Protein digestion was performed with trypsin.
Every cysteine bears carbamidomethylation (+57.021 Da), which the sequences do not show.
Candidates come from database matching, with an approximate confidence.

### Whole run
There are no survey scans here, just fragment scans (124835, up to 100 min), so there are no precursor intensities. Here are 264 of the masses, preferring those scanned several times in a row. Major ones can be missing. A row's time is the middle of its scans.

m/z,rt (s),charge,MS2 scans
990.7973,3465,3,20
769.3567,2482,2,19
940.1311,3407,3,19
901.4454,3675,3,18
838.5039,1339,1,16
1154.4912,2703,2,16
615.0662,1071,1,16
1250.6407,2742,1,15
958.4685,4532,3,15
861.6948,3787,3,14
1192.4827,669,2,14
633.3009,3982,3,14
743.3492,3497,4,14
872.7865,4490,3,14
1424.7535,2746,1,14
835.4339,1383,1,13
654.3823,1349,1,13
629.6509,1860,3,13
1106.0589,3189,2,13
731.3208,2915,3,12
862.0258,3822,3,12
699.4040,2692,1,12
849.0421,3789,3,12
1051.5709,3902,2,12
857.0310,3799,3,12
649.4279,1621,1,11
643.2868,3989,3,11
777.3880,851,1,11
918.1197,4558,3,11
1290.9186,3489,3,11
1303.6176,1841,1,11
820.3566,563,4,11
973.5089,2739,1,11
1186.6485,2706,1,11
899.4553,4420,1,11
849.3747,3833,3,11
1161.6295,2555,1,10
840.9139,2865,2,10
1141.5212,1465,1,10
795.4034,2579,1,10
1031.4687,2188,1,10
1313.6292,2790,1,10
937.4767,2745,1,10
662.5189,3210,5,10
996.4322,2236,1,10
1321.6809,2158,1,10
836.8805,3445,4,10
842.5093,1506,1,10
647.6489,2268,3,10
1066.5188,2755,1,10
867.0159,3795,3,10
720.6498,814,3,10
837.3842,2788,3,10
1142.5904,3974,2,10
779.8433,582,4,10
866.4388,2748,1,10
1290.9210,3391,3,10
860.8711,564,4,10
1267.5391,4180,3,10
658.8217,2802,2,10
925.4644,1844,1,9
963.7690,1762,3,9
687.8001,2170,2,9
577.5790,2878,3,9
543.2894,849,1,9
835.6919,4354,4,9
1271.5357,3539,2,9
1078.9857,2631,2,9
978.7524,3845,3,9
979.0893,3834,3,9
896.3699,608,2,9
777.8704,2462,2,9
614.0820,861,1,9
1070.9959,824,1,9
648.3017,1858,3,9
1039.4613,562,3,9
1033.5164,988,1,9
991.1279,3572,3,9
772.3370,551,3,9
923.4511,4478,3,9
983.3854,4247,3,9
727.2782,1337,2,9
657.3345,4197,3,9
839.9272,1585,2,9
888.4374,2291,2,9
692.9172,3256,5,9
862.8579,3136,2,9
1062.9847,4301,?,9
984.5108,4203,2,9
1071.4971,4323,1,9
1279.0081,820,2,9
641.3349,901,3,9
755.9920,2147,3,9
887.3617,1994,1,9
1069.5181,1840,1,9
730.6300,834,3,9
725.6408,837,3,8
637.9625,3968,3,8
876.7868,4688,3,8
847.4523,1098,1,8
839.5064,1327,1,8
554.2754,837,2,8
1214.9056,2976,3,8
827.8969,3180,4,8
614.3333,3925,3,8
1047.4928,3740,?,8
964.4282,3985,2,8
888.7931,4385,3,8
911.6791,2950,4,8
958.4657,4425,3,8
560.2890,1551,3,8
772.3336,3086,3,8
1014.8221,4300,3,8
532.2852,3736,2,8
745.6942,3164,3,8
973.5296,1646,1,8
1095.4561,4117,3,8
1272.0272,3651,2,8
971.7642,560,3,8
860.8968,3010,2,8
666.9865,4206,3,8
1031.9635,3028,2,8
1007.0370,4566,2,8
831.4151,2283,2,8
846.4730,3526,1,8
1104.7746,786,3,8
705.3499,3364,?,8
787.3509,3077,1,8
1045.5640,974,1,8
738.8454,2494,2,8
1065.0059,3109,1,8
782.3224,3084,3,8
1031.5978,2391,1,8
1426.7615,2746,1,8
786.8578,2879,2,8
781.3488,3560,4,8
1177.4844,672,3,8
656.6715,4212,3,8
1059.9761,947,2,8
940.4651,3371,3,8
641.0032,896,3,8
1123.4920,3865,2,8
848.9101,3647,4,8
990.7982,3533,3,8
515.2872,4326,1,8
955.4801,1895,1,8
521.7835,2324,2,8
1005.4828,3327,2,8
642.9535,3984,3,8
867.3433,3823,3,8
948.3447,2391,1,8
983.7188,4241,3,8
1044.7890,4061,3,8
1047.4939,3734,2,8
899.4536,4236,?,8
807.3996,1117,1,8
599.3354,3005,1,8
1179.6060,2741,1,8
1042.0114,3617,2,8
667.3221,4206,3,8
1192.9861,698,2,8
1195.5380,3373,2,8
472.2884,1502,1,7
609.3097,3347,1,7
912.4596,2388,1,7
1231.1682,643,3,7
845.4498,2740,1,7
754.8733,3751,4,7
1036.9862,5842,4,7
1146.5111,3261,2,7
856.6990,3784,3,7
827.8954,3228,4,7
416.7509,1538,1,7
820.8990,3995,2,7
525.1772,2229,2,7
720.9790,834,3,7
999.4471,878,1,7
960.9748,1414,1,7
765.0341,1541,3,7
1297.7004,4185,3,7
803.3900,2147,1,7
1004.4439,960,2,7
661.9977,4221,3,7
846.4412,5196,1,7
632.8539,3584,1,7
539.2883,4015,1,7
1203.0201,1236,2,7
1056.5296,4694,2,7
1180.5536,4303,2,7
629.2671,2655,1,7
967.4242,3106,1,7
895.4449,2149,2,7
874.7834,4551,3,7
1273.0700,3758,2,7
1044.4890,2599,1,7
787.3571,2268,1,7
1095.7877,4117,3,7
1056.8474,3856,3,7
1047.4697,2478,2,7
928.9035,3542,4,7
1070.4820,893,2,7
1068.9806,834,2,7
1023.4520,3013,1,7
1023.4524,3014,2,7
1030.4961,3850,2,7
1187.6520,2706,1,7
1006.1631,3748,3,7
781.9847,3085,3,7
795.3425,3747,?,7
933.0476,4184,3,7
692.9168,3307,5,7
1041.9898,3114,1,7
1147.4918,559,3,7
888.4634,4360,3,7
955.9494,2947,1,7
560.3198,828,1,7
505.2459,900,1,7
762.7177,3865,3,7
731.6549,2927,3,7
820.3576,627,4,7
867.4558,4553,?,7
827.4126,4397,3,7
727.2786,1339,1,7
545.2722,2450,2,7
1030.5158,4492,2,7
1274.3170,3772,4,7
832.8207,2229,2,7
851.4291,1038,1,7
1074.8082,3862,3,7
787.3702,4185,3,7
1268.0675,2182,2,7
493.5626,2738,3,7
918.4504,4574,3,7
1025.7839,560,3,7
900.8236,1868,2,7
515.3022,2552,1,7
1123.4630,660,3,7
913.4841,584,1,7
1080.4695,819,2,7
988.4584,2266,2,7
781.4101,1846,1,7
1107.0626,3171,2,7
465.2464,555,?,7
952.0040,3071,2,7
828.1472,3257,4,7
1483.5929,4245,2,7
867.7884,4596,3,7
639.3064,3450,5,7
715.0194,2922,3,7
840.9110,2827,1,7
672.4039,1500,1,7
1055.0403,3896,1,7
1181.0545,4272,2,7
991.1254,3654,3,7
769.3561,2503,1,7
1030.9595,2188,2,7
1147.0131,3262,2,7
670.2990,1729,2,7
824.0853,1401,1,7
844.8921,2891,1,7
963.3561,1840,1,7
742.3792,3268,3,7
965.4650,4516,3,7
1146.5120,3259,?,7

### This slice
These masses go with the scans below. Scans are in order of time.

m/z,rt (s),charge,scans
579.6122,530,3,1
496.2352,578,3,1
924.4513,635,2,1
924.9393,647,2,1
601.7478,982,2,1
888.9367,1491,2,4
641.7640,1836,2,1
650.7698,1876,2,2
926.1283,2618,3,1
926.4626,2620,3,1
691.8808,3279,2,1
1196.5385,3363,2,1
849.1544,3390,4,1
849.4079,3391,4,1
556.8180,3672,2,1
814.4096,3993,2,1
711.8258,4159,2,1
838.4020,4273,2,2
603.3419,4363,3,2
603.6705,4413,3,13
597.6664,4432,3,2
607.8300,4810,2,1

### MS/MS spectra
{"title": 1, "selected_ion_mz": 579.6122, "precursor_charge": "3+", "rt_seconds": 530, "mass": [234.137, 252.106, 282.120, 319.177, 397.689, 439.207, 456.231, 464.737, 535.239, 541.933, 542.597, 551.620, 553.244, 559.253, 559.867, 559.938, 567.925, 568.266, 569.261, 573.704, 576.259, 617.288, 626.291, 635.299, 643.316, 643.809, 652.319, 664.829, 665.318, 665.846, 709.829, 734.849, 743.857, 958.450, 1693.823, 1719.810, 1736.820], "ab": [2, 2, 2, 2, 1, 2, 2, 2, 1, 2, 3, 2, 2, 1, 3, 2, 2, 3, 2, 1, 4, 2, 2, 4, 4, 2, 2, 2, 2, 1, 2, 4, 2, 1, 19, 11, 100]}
Sequences that fit:
* N[+0.9840]HRGSVQEQ[+0.9840]SRHGSR, 40%
* N[+0.9840]HRGSVQ[+0.9840]EQSRHGSR, 30%
* other, 30%
Localization is not certain.
Ion assignments (first sequence): y3 (319.177) | y4 (456.231) | y12 2+ (664.829) | b5 (553.244) | b6 (652.319) | b12 2+ (709.829) | y4-NH3 (439.207) | b5-H2O (535.239) | b6-NH3 (635.299) | prec (1736.820)

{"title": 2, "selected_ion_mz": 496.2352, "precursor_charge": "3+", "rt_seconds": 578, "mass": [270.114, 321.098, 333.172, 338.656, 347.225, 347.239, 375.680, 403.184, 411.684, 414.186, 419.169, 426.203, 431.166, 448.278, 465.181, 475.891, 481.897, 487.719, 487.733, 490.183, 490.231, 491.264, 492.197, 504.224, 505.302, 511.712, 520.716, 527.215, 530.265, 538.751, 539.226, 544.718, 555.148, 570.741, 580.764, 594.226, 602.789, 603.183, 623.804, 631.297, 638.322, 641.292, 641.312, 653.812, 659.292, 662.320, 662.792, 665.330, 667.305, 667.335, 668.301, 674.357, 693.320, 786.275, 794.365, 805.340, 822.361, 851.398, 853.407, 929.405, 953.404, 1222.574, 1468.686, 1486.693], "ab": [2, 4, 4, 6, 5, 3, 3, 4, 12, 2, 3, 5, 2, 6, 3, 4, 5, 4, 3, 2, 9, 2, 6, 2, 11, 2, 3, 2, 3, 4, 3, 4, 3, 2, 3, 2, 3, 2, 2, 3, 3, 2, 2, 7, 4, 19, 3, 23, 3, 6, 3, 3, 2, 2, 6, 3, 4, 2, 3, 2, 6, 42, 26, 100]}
Sequences that fit:
* YTKQDGECGTLSK, 99%
Ion assignments: y3 (347.225) | y4 (448.278) | y5 (505.302) | y6 (665.330) | y6 2+ (333.172) | y7 (794.365) | y8 (851.398) | y8 2+ (426.203) | y11 (1222.574) | y12 2+ (662.320) | b6 (693.320) | b7 (822.361) | b7 2+ (411.684) | b10 2+ (570.741) | y10-NH3 2+ (539.226) | y11-H2O 2+ (602.789) | y12-NH3 2+ (653.812) | b6-NH3 2+ (338.656) | b7-NH3 (805.340) | prec-H2O 3+ (490.231) | prec (1486.693)

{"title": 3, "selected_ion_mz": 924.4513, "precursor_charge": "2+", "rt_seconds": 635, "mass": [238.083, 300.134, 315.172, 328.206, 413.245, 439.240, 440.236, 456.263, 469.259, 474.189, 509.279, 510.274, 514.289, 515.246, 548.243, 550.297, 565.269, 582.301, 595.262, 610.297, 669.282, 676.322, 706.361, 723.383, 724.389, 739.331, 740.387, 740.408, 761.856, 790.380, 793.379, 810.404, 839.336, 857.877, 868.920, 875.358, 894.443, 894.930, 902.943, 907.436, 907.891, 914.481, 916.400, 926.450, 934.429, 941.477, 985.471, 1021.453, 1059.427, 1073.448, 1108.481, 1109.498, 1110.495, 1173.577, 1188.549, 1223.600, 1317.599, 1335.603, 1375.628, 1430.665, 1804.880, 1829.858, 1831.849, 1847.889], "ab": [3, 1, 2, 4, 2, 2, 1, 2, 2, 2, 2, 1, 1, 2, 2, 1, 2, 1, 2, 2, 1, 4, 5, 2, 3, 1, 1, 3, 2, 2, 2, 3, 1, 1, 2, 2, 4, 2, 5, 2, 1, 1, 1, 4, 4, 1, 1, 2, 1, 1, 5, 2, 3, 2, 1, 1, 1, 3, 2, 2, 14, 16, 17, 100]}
Sequences that fit:
* LGR[+0.9840]QGNLSSSGNQEGSQK, 40%
* other, 60%
Ion assignments: y6 (676.322) | y7 (790.380) | y9 (934.429) | y10 (1021.453) | y11 (1108.481) | y13 (1335.603) | b4 (456.263) | b7 (740.408) | b9 (914.481) | y9-H2O (916.400) | y13-H2O (1317.599) | y14-NH3 (1375.628) | b6-NH3 (610.297) | b7-NH3 (723.383) | b8-NH3 (810.404) | prec (1847.889)

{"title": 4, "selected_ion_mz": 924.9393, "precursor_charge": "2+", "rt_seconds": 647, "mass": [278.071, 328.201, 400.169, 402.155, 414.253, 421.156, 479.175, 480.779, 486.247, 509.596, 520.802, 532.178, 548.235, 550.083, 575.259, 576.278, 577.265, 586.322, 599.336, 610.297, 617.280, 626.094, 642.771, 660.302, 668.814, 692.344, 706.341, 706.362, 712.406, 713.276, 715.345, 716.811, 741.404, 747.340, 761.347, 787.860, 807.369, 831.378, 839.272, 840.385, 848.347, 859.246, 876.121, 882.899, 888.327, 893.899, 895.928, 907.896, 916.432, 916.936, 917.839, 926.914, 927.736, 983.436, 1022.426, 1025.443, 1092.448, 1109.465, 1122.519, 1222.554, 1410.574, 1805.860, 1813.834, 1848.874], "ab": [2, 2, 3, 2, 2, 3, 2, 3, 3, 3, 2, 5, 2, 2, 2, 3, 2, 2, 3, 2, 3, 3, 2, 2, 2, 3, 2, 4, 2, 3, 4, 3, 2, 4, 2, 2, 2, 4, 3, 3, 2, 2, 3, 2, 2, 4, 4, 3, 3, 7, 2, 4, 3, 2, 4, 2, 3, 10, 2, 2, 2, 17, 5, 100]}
Sequences that fit:
* LGR[+0.9840]QGNLSSSGN[+0.9840]QEGSQK, 30%
* LGR[+0.9840]QGNLSSSGNQ[+0.9840]EGSQK, 15%
* LGR[+0.9840]QGNLSSSGNQEGSQ[+0.9840]K, 15%
* other, 40%
Localization is not certain.
Ion assignments (first sequence): y10 (1022.426) | y11 (1109.465) | y12 (1222.554) | y13 2+ (668.814) | y15 2+ (761.347) | b3 (328.201) | b16 2+ (787.860) | y11-NH3 (1092.448) | y13-NH3 2+ (660.302) | y16-NH3 2+ (831.378) | b6-NH3 (610.297) | prec-NH3 2+ (916.432) | prec (1848.874)

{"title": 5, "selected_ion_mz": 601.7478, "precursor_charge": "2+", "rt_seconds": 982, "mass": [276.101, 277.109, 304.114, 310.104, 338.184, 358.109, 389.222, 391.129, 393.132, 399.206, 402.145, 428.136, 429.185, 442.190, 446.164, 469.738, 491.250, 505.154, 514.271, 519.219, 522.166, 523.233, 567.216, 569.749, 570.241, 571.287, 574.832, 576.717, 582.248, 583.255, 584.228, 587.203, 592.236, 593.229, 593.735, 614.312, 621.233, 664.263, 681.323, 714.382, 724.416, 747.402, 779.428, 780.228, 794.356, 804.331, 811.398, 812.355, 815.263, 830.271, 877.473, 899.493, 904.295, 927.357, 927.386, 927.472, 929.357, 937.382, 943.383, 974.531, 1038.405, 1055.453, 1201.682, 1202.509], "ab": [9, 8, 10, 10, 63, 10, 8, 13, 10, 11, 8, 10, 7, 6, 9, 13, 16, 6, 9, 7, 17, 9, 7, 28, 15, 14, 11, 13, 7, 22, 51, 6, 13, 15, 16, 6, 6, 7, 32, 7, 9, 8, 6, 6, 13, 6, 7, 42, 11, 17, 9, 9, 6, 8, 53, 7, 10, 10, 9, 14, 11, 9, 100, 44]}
Sequences that fit:
* M[+15.9949]QDMVEDYR, 99%
Ion assignments: y2 (338.184) | y4 (582.248) | y5 (681.323) | y6 (812.355) | y7 (927.386) | y8 (1055.453) | b2 (276.101) | b3 (391.129) | b4 (522.166) | b5 (621.233) | y6-H2O (794.356) | y8-NH3 (1038.405) | y8-H2O 2+ (519.219) | prec-NH3 2+ (593.229) | prec-NH3 2+ isotope (593.735)

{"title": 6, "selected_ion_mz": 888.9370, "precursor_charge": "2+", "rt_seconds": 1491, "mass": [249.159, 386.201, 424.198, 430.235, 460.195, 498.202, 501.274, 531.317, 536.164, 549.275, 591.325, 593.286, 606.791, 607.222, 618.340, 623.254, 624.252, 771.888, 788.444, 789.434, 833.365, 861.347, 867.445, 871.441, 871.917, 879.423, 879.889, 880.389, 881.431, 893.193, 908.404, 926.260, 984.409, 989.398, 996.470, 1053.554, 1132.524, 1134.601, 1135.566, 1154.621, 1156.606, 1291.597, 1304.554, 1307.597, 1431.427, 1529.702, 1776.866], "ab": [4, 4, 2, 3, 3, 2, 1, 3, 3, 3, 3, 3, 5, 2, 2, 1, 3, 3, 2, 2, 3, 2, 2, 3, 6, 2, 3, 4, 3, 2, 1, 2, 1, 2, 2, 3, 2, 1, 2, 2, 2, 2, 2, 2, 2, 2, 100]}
Sequences that fit:
* YACEVTHQGLSSPVTK, 90%
Ion assignments: y5 (531.317) | y6 (618.340) | y8 (788.444) | y10 (1053.554) | y11 (1154.621) | y14 2+ (771.888) | b5 (623.254) | b7 (861.347) | b8 (989.398) | b14 (1529.702)

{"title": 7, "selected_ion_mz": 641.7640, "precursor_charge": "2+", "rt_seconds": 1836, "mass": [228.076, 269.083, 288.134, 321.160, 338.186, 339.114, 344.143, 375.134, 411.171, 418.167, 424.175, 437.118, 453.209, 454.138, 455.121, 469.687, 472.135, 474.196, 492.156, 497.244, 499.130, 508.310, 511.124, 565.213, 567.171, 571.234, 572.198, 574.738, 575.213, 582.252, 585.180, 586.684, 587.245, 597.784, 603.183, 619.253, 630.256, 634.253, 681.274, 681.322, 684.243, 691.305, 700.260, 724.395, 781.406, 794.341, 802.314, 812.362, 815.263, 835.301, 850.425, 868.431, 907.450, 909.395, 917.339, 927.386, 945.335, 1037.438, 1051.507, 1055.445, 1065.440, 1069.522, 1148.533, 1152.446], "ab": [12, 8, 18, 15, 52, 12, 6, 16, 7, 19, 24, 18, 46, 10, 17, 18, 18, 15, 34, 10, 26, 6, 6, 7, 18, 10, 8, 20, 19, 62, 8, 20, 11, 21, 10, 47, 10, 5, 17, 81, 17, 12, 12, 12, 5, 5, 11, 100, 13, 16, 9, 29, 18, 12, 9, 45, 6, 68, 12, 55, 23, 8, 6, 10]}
Sequences that fit: unknown

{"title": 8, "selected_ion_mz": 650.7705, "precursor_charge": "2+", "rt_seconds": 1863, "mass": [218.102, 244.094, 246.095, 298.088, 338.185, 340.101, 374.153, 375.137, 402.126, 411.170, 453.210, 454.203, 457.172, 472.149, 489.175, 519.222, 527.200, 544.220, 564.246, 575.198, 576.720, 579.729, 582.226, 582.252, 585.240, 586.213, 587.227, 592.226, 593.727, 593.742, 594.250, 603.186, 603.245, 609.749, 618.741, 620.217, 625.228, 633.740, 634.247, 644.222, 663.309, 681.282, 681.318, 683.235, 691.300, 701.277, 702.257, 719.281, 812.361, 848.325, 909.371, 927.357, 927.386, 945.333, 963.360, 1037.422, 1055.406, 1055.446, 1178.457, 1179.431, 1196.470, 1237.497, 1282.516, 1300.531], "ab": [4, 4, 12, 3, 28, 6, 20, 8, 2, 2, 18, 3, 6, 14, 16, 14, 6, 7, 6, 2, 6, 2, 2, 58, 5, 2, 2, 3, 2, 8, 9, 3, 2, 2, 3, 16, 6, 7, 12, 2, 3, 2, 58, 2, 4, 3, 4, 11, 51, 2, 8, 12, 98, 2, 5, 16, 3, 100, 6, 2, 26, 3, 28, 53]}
Against scan 5, the neutral mass is about 98.05 Da heavier. Shared peaks include that scan's y2, y4, y5, y6, y7 and y8. Moved by the same mass: scan 5's b2 to 374.153 (b3 here), b3 to 489.175 (b4 here), b4 to 620.217 (b5 here), b5 to 719.281 (b6 here).
Sequences that fit:
* NMQDMVEDYR, 99%
Ion assignments: y2 (338.185) | y3 (453.210) | y4 (582.252) | y5 (681.318) | y6 (812.361) | y7 (927.386) | y8 (1055.446) | y9 2+ (593.742) | b2 (246.095) | b3 (374.153) | b4 (489.175) | b5 (620.217) | b6 (719.281) | b7 (848.325) | b8 (963.360) | y4-H2O (564.246) | y5-H2O (663.309) | y7-H2O (909.371) | y8-H2O (1037.422) | y8-H2O 2+ (519.222) | y9-NH3 2+ (585.240) | b4-NH3 (472.149) | b5-NH3 (603.186) | b6-H2O (701.277) | b6-NH3 (702.257) | b8-H2O (945.333) | a5 (592.226) | prec (1300.531) | internal QD (244.094)

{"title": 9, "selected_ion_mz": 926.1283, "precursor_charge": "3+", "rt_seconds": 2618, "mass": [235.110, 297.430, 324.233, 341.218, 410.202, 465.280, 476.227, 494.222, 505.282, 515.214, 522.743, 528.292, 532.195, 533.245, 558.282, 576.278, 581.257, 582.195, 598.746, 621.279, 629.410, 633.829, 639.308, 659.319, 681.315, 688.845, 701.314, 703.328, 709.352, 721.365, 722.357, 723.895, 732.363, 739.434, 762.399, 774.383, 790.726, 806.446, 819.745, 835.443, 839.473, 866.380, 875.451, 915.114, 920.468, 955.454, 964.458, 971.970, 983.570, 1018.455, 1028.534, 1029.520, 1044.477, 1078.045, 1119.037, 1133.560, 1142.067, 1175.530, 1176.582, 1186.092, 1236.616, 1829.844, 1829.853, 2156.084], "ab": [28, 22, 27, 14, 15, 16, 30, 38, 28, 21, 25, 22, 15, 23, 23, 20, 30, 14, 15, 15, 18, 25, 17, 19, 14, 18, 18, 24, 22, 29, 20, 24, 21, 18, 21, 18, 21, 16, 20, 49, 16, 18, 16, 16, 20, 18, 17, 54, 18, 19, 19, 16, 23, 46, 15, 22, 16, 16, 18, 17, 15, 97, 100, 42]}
Sequences that fit:
* YAATSQVLLPSKDVMQGTDEHVVCK, 90%
Ion assignments: y4 (505.282) | y9 (1044.477) | y9 2+ (522.743) | y16 (1829.853) | y17 2+ (971.970) | y18 2+ (1028.534) | y19 2+ (1078.045) | y20 2+ (1142.067) | b2 (235.110) | b5 (494.222) | b7 (721.365) | b22 2+ (1186.092) | y20-NH3 2+ (1133.560) | y21-H2O 2+ (1176.582) | b7-H2O (703.328) | prec-NH3 3+ (920.468) | internal QVL (341.218)

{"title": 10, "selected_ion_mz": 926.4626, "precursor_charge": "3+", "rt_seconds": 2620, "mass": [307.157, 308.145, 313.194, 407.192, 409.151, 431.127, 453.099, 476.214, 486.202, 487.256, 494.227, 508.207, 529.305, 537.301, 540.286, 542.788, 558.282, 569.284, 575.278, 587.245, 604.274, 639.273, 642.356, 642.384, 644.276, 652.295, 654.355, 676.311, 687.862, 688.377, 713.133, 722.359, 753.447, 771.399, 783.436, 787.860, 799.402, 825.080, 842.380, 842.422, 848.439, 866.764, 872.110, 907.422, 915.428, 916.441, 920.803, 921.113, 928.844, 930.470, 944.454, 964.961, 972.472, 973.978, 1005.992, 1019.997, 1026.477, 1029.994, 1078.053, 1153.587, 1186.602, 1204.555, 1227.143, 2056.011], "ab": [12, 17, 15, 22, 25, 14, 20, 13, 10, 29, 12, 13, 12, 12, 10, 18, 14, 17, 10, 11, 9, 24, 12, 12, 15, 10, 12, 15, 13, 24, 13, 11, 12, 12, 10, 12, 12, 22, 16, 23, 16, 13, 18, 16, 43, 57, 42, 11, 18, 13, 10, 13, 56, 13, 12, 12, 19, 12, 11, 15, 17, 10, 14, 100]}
Sequences that fit:
* YAATSQVLLPSKDVMQGTDEHVVCK as its M+1 isotope, 65%
* other, 35%
Ion assignments: y11 2+ (652.295) | y16 2+ (915.428) | y18 (2056.011) | y19 2+ (1078.053) | b4 (407.192) | b5 (494.227) | b13 2+ (687.862) | y9-H2O (1026.477) | y18-NH3 2+ (1019.997) | b5-H2O (476.214) | b6-H2O (604.274)

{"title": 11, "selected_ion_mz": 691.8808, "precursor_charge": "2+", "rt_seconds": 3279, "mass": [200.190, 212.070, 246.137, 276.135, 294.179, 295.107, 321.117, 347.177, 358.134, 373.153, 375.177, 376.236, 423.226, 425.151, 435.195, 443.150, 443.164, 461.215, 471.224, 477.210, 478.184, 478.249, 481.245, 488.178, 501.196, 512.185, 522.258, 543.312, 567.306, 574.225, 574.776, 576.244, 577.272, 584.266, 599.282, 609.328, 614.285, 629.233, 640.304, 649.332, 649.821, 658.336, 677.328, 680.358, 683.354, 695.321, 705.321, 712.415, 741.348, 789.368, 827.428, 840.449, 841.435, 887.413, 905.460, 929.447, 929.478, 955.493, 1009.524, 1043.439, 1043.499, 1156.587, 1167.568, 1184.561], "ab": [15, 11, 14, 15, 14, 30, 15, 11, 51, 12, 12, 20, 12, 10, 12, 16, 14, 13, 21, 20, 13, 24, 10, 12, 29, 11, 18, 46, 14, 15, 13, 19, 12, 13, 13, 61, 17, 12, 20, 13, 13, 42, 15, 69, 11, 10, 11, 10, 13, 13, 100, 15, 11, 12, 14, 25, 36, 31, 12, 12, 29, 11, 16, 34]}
Sequences that fit:
* LLLNN[+0.9840]GVDPADLK, 50%
* other, 50%
Ion assignments: y5 (543.312) | y6 (658.336) | y9 (929.447) | y10 (1043.499) | y10 2+ (522.258) | y11 (1156.587) | b8 (840.449) | b6-NH3 (609.328) | prec-NH3 2+ (683.354)

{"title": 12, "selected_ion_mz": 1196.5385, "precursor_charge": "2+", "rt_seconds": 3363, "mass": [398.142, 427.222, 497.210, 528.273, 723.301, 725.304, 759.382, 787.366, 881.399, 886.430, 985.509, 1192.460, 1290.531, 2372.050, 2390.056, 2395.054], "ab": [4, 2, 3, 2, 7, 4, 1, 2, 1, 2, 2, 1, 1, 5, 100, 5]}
Sequences that fit:
* AVADAHMALFFNHGQCCAAGSR as its M+1 isotope, 25%
* other, 75%
Ion assignments: no assignments

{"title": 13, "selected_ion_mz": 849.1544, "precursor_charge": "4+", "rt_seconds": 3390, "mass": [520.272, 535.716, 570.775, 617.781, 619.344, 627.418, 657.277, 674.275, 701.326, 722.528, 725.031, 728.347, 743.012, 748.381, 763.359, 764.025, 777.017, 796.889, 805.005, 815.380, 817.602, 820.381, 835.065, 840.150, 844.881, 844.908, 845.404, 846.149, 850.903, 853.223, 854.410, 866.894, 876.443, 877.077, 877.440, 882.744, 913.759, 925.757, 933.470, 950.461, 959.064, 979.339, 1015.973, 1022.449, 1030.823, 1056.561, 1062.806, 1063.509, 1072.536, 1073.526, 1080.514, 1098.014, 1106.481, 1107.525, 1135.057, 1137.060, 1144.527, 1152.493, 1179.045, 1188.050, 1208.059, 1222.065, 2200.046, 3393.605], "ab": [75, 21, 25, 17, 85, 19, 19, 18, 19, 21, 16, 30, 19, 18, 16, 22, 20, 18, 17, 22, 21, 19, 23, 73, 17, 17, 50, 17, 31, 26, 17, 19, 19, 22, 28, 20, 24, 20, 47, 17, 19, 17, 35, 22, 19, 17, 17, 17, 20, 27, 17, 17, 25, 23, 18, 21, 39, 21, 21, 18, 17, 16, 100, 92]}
Sequences that fit:
* KDIENQYETQ[+0.9840]ITQIEHEVSSSGQEVQSSAK, 50%
* KDIENQYETQITQIEHEVSSSGQEVQSSAK as its M+1 isotope, 20%
* KDIEN[+0.9840]QYETQITQIEHEVSSSGQEVQSSAK, 5%
* other, 25%
Ion assignments (first sequence): y5 (520.272) | y6 (619.344) | y7 (748.381) | y8 (876.443) | y9 (933.470) | y11 (1107.525) | y16 2+ (844.881) | y19 2+ (1015.973) | y20 2+ (1072.536) | y21 2+ (1137.060) | y23 3+ (835.065) | b6 (728.347) | b13 2+ (796.889) | b18 (2200.046) | b23 3+ (882.744) | b24 3+ (925.757) | y20-H2O 2+ (1063.509) | b19-H2O 2+ (1135.057) | b20-NH3 2+ (1179.045) | b21-H2O 2+ (1222.065) | prec-NH3 4+ (844.908) | prec (3393.605)

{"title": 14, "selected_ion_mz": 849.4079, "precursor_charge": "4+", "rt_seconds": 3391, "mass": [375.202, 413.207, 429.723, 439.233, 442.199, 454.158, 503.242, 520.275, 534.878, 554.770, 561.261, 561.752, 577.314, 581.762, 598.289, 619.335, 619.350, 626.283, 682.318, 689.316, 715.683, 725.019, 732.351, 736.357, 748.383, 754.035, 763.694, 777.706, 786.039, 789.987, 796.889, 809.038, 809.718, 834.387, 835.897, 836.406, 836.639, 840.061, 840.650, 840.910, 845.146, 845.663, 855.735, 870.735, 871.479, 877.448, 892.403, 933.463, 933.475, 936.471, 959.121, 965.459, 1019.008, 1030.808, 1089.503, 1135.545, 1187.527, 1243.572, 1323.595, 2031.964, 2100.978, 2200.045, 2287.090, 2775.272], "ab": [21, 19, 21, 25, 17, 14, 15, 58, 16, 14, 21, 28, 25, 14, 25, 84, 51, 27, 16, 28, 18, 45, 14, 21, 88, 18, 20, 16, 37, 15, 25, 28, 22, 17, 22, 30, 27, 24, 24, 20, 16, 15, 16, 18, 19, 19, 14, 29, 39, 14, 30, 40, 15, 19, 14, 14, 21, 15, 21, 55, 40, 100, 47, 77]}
Sequences that fit:
* KDIEN[+0.9840]QYETQITQIEHEVSSSGQEVQSSAK as its M+1 isotope, 85%
* other, 15%
Ion assignments: y5 (520.275) | y6 (619.335) | y7 (748.383) | y9 (933.463) | y18 2+ (965.459) | b7 (892.403) | b9 2+ (561.752) | b11 2+ (682.318) | b13 2+ (796.889) | b17 (2100.978) | b18 (2200.045) | b19 (2287.090) | b22 3+ (840.061) | b23 2+ (1323.595) | b24 (2775.272) | y5-NH3 (503.242) | y8-H2O 2+ (429.723) | y11-H2O (1089.503) | y16-H2O 2+ (835.897) | b19-NH3 2+ (1135.545) | y16-H2O 2+ isotope (836.406)

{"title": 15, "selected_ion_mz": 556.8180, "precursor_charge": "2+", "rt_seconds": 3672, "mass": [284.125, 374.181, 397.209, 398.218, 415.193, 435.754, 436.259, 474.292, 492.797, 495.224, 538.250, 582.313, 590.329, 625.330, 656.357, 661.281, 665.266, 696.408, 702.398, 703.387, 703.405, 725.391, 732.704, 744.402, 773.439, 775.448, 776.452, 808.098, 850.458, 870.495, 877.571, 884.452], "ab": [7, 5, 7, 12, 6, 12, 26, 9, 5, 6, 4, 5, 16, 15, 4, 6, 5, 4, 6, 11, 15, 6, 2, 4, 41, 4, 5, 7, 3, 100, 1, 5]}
Sequences that fit:
* EIPGKGGIWR, 45%
* other, 55%
Ion assignments: y7 (773.439) | y8 (870.495) | y8 2+ (435.754) | b4 (397.209) | b6 (582.313)

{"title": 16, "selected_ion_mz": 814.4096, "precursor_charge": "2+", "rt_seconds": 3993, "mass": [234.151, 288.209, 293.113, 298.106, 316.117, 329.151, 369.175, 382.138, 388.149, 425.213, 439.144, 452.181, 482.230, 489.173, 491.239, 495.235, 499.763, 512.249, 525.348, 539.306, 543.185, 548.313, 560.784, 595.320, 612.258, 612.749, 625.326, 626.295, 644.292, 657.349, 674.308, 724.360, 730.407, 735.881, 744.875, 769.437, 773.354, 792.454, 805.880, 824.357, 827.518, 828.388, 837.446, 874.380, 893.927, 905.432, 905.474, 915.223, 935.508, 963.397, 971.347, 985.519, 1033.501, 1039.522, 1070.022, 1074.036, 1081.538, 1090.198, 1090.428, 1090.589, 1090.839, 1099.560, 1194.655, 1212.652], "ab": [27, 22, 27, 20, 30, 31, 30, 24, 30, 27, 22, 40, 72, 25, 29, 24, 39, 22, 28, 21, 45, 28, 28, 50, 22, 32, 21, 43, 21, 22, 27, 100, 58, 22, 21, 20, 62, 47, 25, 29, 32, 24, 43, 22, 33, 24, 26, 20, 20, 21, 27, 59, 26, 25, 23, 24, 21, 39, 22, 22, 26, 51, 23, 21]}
Sequences that fit:
* QGETLN[+0.9840]FLEIGYSR, 65%
* Q[+0.9840]GETLNFLEIGYSR, 30%
Localization is not certain.
Ion assignments (first sequence): y3 (425.213) | y4 (482.230) | y5 (595.320) | y6 (724.360) | y7 (837.446) | y9 (1099.560) | y11 2+ (657.349) | b6 (644.292) | b9 (1033.501) | y9-H2O (1081.538) | b3-NH3 (298.106) | b7-H2O (773.354) | prec-NH3 2+ (805.880)

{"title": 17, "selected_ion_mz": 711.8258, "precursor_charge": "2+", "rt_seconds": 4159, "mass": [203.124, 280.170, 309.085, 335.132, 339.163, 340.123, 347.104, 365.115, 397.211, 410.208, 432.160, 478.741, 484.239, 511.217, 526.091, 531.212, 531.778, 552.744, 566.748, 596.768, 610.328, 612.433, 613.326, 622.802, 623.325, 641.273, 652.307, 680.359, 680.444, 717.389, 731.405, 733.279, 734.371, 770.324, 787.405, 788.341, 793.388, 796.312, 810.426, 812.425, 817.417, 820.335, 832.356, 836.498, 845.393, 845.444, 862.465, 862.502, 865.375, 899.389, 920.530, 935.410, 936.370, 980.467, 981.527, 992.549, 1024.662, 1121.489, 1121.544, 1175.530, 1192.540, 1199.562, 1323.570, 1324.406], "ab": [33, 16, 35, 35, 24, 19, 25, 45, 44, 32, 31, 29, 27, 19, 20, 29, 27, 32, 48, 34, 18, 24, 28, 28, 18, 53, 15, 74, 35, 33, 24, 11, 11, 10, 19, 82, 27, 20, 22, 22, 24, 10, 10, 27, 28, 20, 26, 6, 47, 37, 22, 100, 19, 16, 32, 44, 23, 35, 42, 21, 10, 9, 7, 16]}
Sequences that fit:
* VMAWFFDEYSK, 99%
Ion assignments: y3 (397.211) | y5 (641.273) | y6 (788.341) | y7 (935.410) | y8 (1121.489) | y9 (1192.540) | y9 2+ (596.768) | y10 (1323.570) | y6-H2O (770.324) | y8-NH3 2+ (552.744) | a2 (203.124)

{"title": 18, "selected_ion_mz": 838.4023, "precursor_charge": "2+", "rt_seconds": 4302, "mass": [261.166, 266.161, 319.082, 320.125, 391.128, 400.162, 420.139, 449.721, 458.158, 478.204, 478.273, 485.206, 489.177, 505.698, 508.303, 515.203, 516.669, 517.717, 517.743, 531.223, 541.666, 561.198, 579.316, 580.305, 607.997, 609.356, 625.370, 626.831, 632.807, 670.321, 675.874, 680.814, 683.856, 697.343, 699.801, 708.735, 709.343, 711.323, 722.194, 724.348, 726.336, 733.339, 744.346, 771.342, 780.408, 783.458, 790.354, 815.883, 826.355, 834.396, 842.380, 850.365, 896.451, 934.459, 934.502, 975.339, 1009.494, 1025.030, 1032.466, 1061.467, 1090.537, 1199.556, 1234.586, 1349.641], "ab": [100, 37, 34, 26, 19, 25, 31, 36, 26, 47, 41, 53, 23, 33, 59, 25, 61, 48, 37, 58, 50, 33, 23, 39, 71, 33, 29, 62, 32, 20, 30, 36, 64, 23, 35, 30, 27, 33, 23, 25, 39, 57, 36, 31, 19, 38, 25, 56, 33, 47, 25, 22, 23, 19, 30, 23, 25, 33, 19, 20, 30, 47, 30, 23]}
Sequences that fit: not identified

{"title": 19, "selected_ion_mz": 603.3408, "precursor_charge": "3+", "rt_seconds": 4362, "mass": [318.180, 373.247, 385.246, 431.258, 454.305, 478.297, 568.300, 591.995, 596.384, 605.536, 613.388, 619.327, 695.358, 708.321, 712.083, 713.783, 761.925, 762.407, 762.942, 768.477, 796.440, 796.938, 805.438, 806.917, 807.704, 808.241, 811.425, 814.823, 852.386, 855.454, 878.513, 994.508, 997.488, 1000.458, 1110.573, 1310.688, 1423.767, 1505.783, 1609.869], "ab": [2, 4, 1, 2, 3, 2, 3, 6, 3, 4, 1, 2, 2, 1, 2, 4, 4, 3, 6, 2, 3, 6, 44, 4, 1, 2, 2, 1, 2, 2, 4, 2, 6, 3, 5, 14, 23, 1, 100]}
Sequences that fit:
* VVSVLTVLHQDWLNGK, 99%
Ion assignments: y3 (318.180) | y4 (431.258) | y8 (997.488) | y9 (1110.573) | y11 (1310.688) | y12 (1423.767) | y13 2+ (761.925) | y14 (1609.869) | y14 2+ (805.438) | b4 (385.246) | y14-H2O 2+ (796.440) | y14-NH3 2+ (796.938)

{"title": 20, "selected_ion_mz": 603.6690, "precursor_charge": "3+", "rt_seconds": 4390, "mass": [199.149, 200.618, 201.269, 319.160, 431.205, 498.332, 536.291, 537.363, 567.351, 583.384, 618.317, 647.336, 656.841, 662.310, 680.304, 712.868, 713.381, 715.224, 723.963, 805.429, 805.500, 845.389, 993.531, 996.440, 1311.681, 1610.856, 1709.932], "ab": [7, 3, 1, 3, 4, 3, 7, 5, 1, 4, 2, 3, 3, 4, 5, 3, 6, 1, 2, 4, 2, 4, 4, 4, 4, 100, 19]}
Compared with scan 19, the neutral mass is about 0.98 Da heavier. Moved by the same mass: scan 19's y3 to 319.160, y11 to 1311.681, y14 to 1610.856.
Sequences that fit:
* VVSVLTVLHQDWLN[+0.9840]GK, 85%
* other, 15%
Ion assignments: y3 (319.160) | y5 (618.317) | y7 2+ (431.205) | y11 (1311.681) | y12 2+ (712.868) | y14 (1610.856) | y15 (1709.932) | b5 (498.332) | y11-H2O 2+ (647.336)

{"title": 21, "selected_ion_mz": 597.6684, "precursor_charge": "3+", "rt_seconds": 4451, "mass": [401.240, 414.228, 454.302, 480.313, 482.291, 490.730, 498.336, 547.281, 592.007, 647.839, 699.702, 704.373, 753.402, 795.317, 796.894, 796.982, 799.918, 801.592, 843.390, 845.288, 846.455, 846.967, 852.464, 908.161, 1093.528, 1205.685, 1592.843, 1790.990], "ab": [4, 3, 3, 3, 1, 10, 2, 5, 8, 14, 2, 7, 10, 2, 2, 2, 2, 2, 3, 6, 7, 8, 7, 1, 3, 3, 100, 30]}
Sequences that fit:
* VVSVLTVLHQDWLN[-17.0265]GK, 65%
* VVSVLTVLHQ[-17.0265]DWLNGK, 5%
* other, 30%
Localization is not certain.
Ion assignments (first sequence): y4 (414.228) | y7 (843.390) | y8 2+ (490.730) | y9 (1093.528) | y9 2+ (547.281) | y13 2+ (753.402) | y14 (1592.843) | y15 2+ (846.455) | b5 (498.336) | b5-H2O (480.313) | internal SVLT (401.240)

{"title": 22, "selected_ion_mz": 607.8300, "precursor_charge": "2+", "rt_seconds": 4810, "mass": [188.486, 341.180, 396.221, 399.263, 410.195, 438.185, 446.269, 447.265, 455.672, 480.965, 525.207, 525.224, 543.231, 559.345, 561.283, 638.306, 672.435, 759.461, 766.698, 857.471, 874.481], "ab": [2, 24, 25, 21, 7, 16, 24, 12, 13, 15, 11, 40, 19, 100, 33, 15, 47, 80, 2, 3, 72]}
Sequences that fit: not identified

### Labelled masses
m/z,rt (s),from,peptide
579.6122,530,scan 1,N[+0.9840]HRGSVQEQ[+0.9840]SRHGSR (only a guess)
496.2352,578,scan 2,YTKQDGECGTLSK
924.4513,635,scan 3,LGR[+0.9840]QGNLSSSGNQEGSQK (only a guess)
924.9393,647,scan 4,LGR[+0.9840]QGNLSSSGN[+0.9840]QEGSQK (only a guess)
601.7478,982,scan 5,M[+15.9949]QDMVEDYR
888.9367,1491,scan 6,YACEVTHQGLSSPVTK
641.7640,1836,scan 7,unassigned
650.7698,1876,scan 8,NMQDMVEDYR
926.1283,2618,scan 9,YAATSQVLLPSKDVMQGTDEHVVCK
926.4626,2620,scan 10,YAATSQVLLPSKDVMQGTDEHVVCK as its M+1 isotope (uncertain)
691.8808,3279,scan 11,LLLNN[+0.9840]GVDPADLK (uncertain)
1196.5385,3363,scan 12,AVADAHMALFFNHGQCCAAGSR as its M+1 isotope (only a guess)
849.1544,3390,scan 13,KDIENQYETQ[+0.9840]ITQIEHEVSSSGQEVQSSAK (uncertain)
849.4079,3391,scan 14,KDIEN[+0.9840]QYETQITQIEHEVSSSGQEVQSSAK as its M+1 isotope
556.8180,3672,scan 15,EIPGKGGIWR (only a guess)
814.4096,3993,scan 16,QGETLN[+0.9840]FLEIGYSR (site uncertain)
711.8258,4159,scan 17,VMAWFFDEYSK
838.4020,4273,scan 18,unassigned
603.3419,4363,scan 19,VVSVLTVLHQDWLNGK
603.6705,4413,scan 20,VVSVLTVLHQDWLN[+0.9840]GK
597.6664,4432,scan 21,VVSVLTVLHQDWLN[-17.0265]GK (uncertain)
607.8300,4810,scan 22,unassigned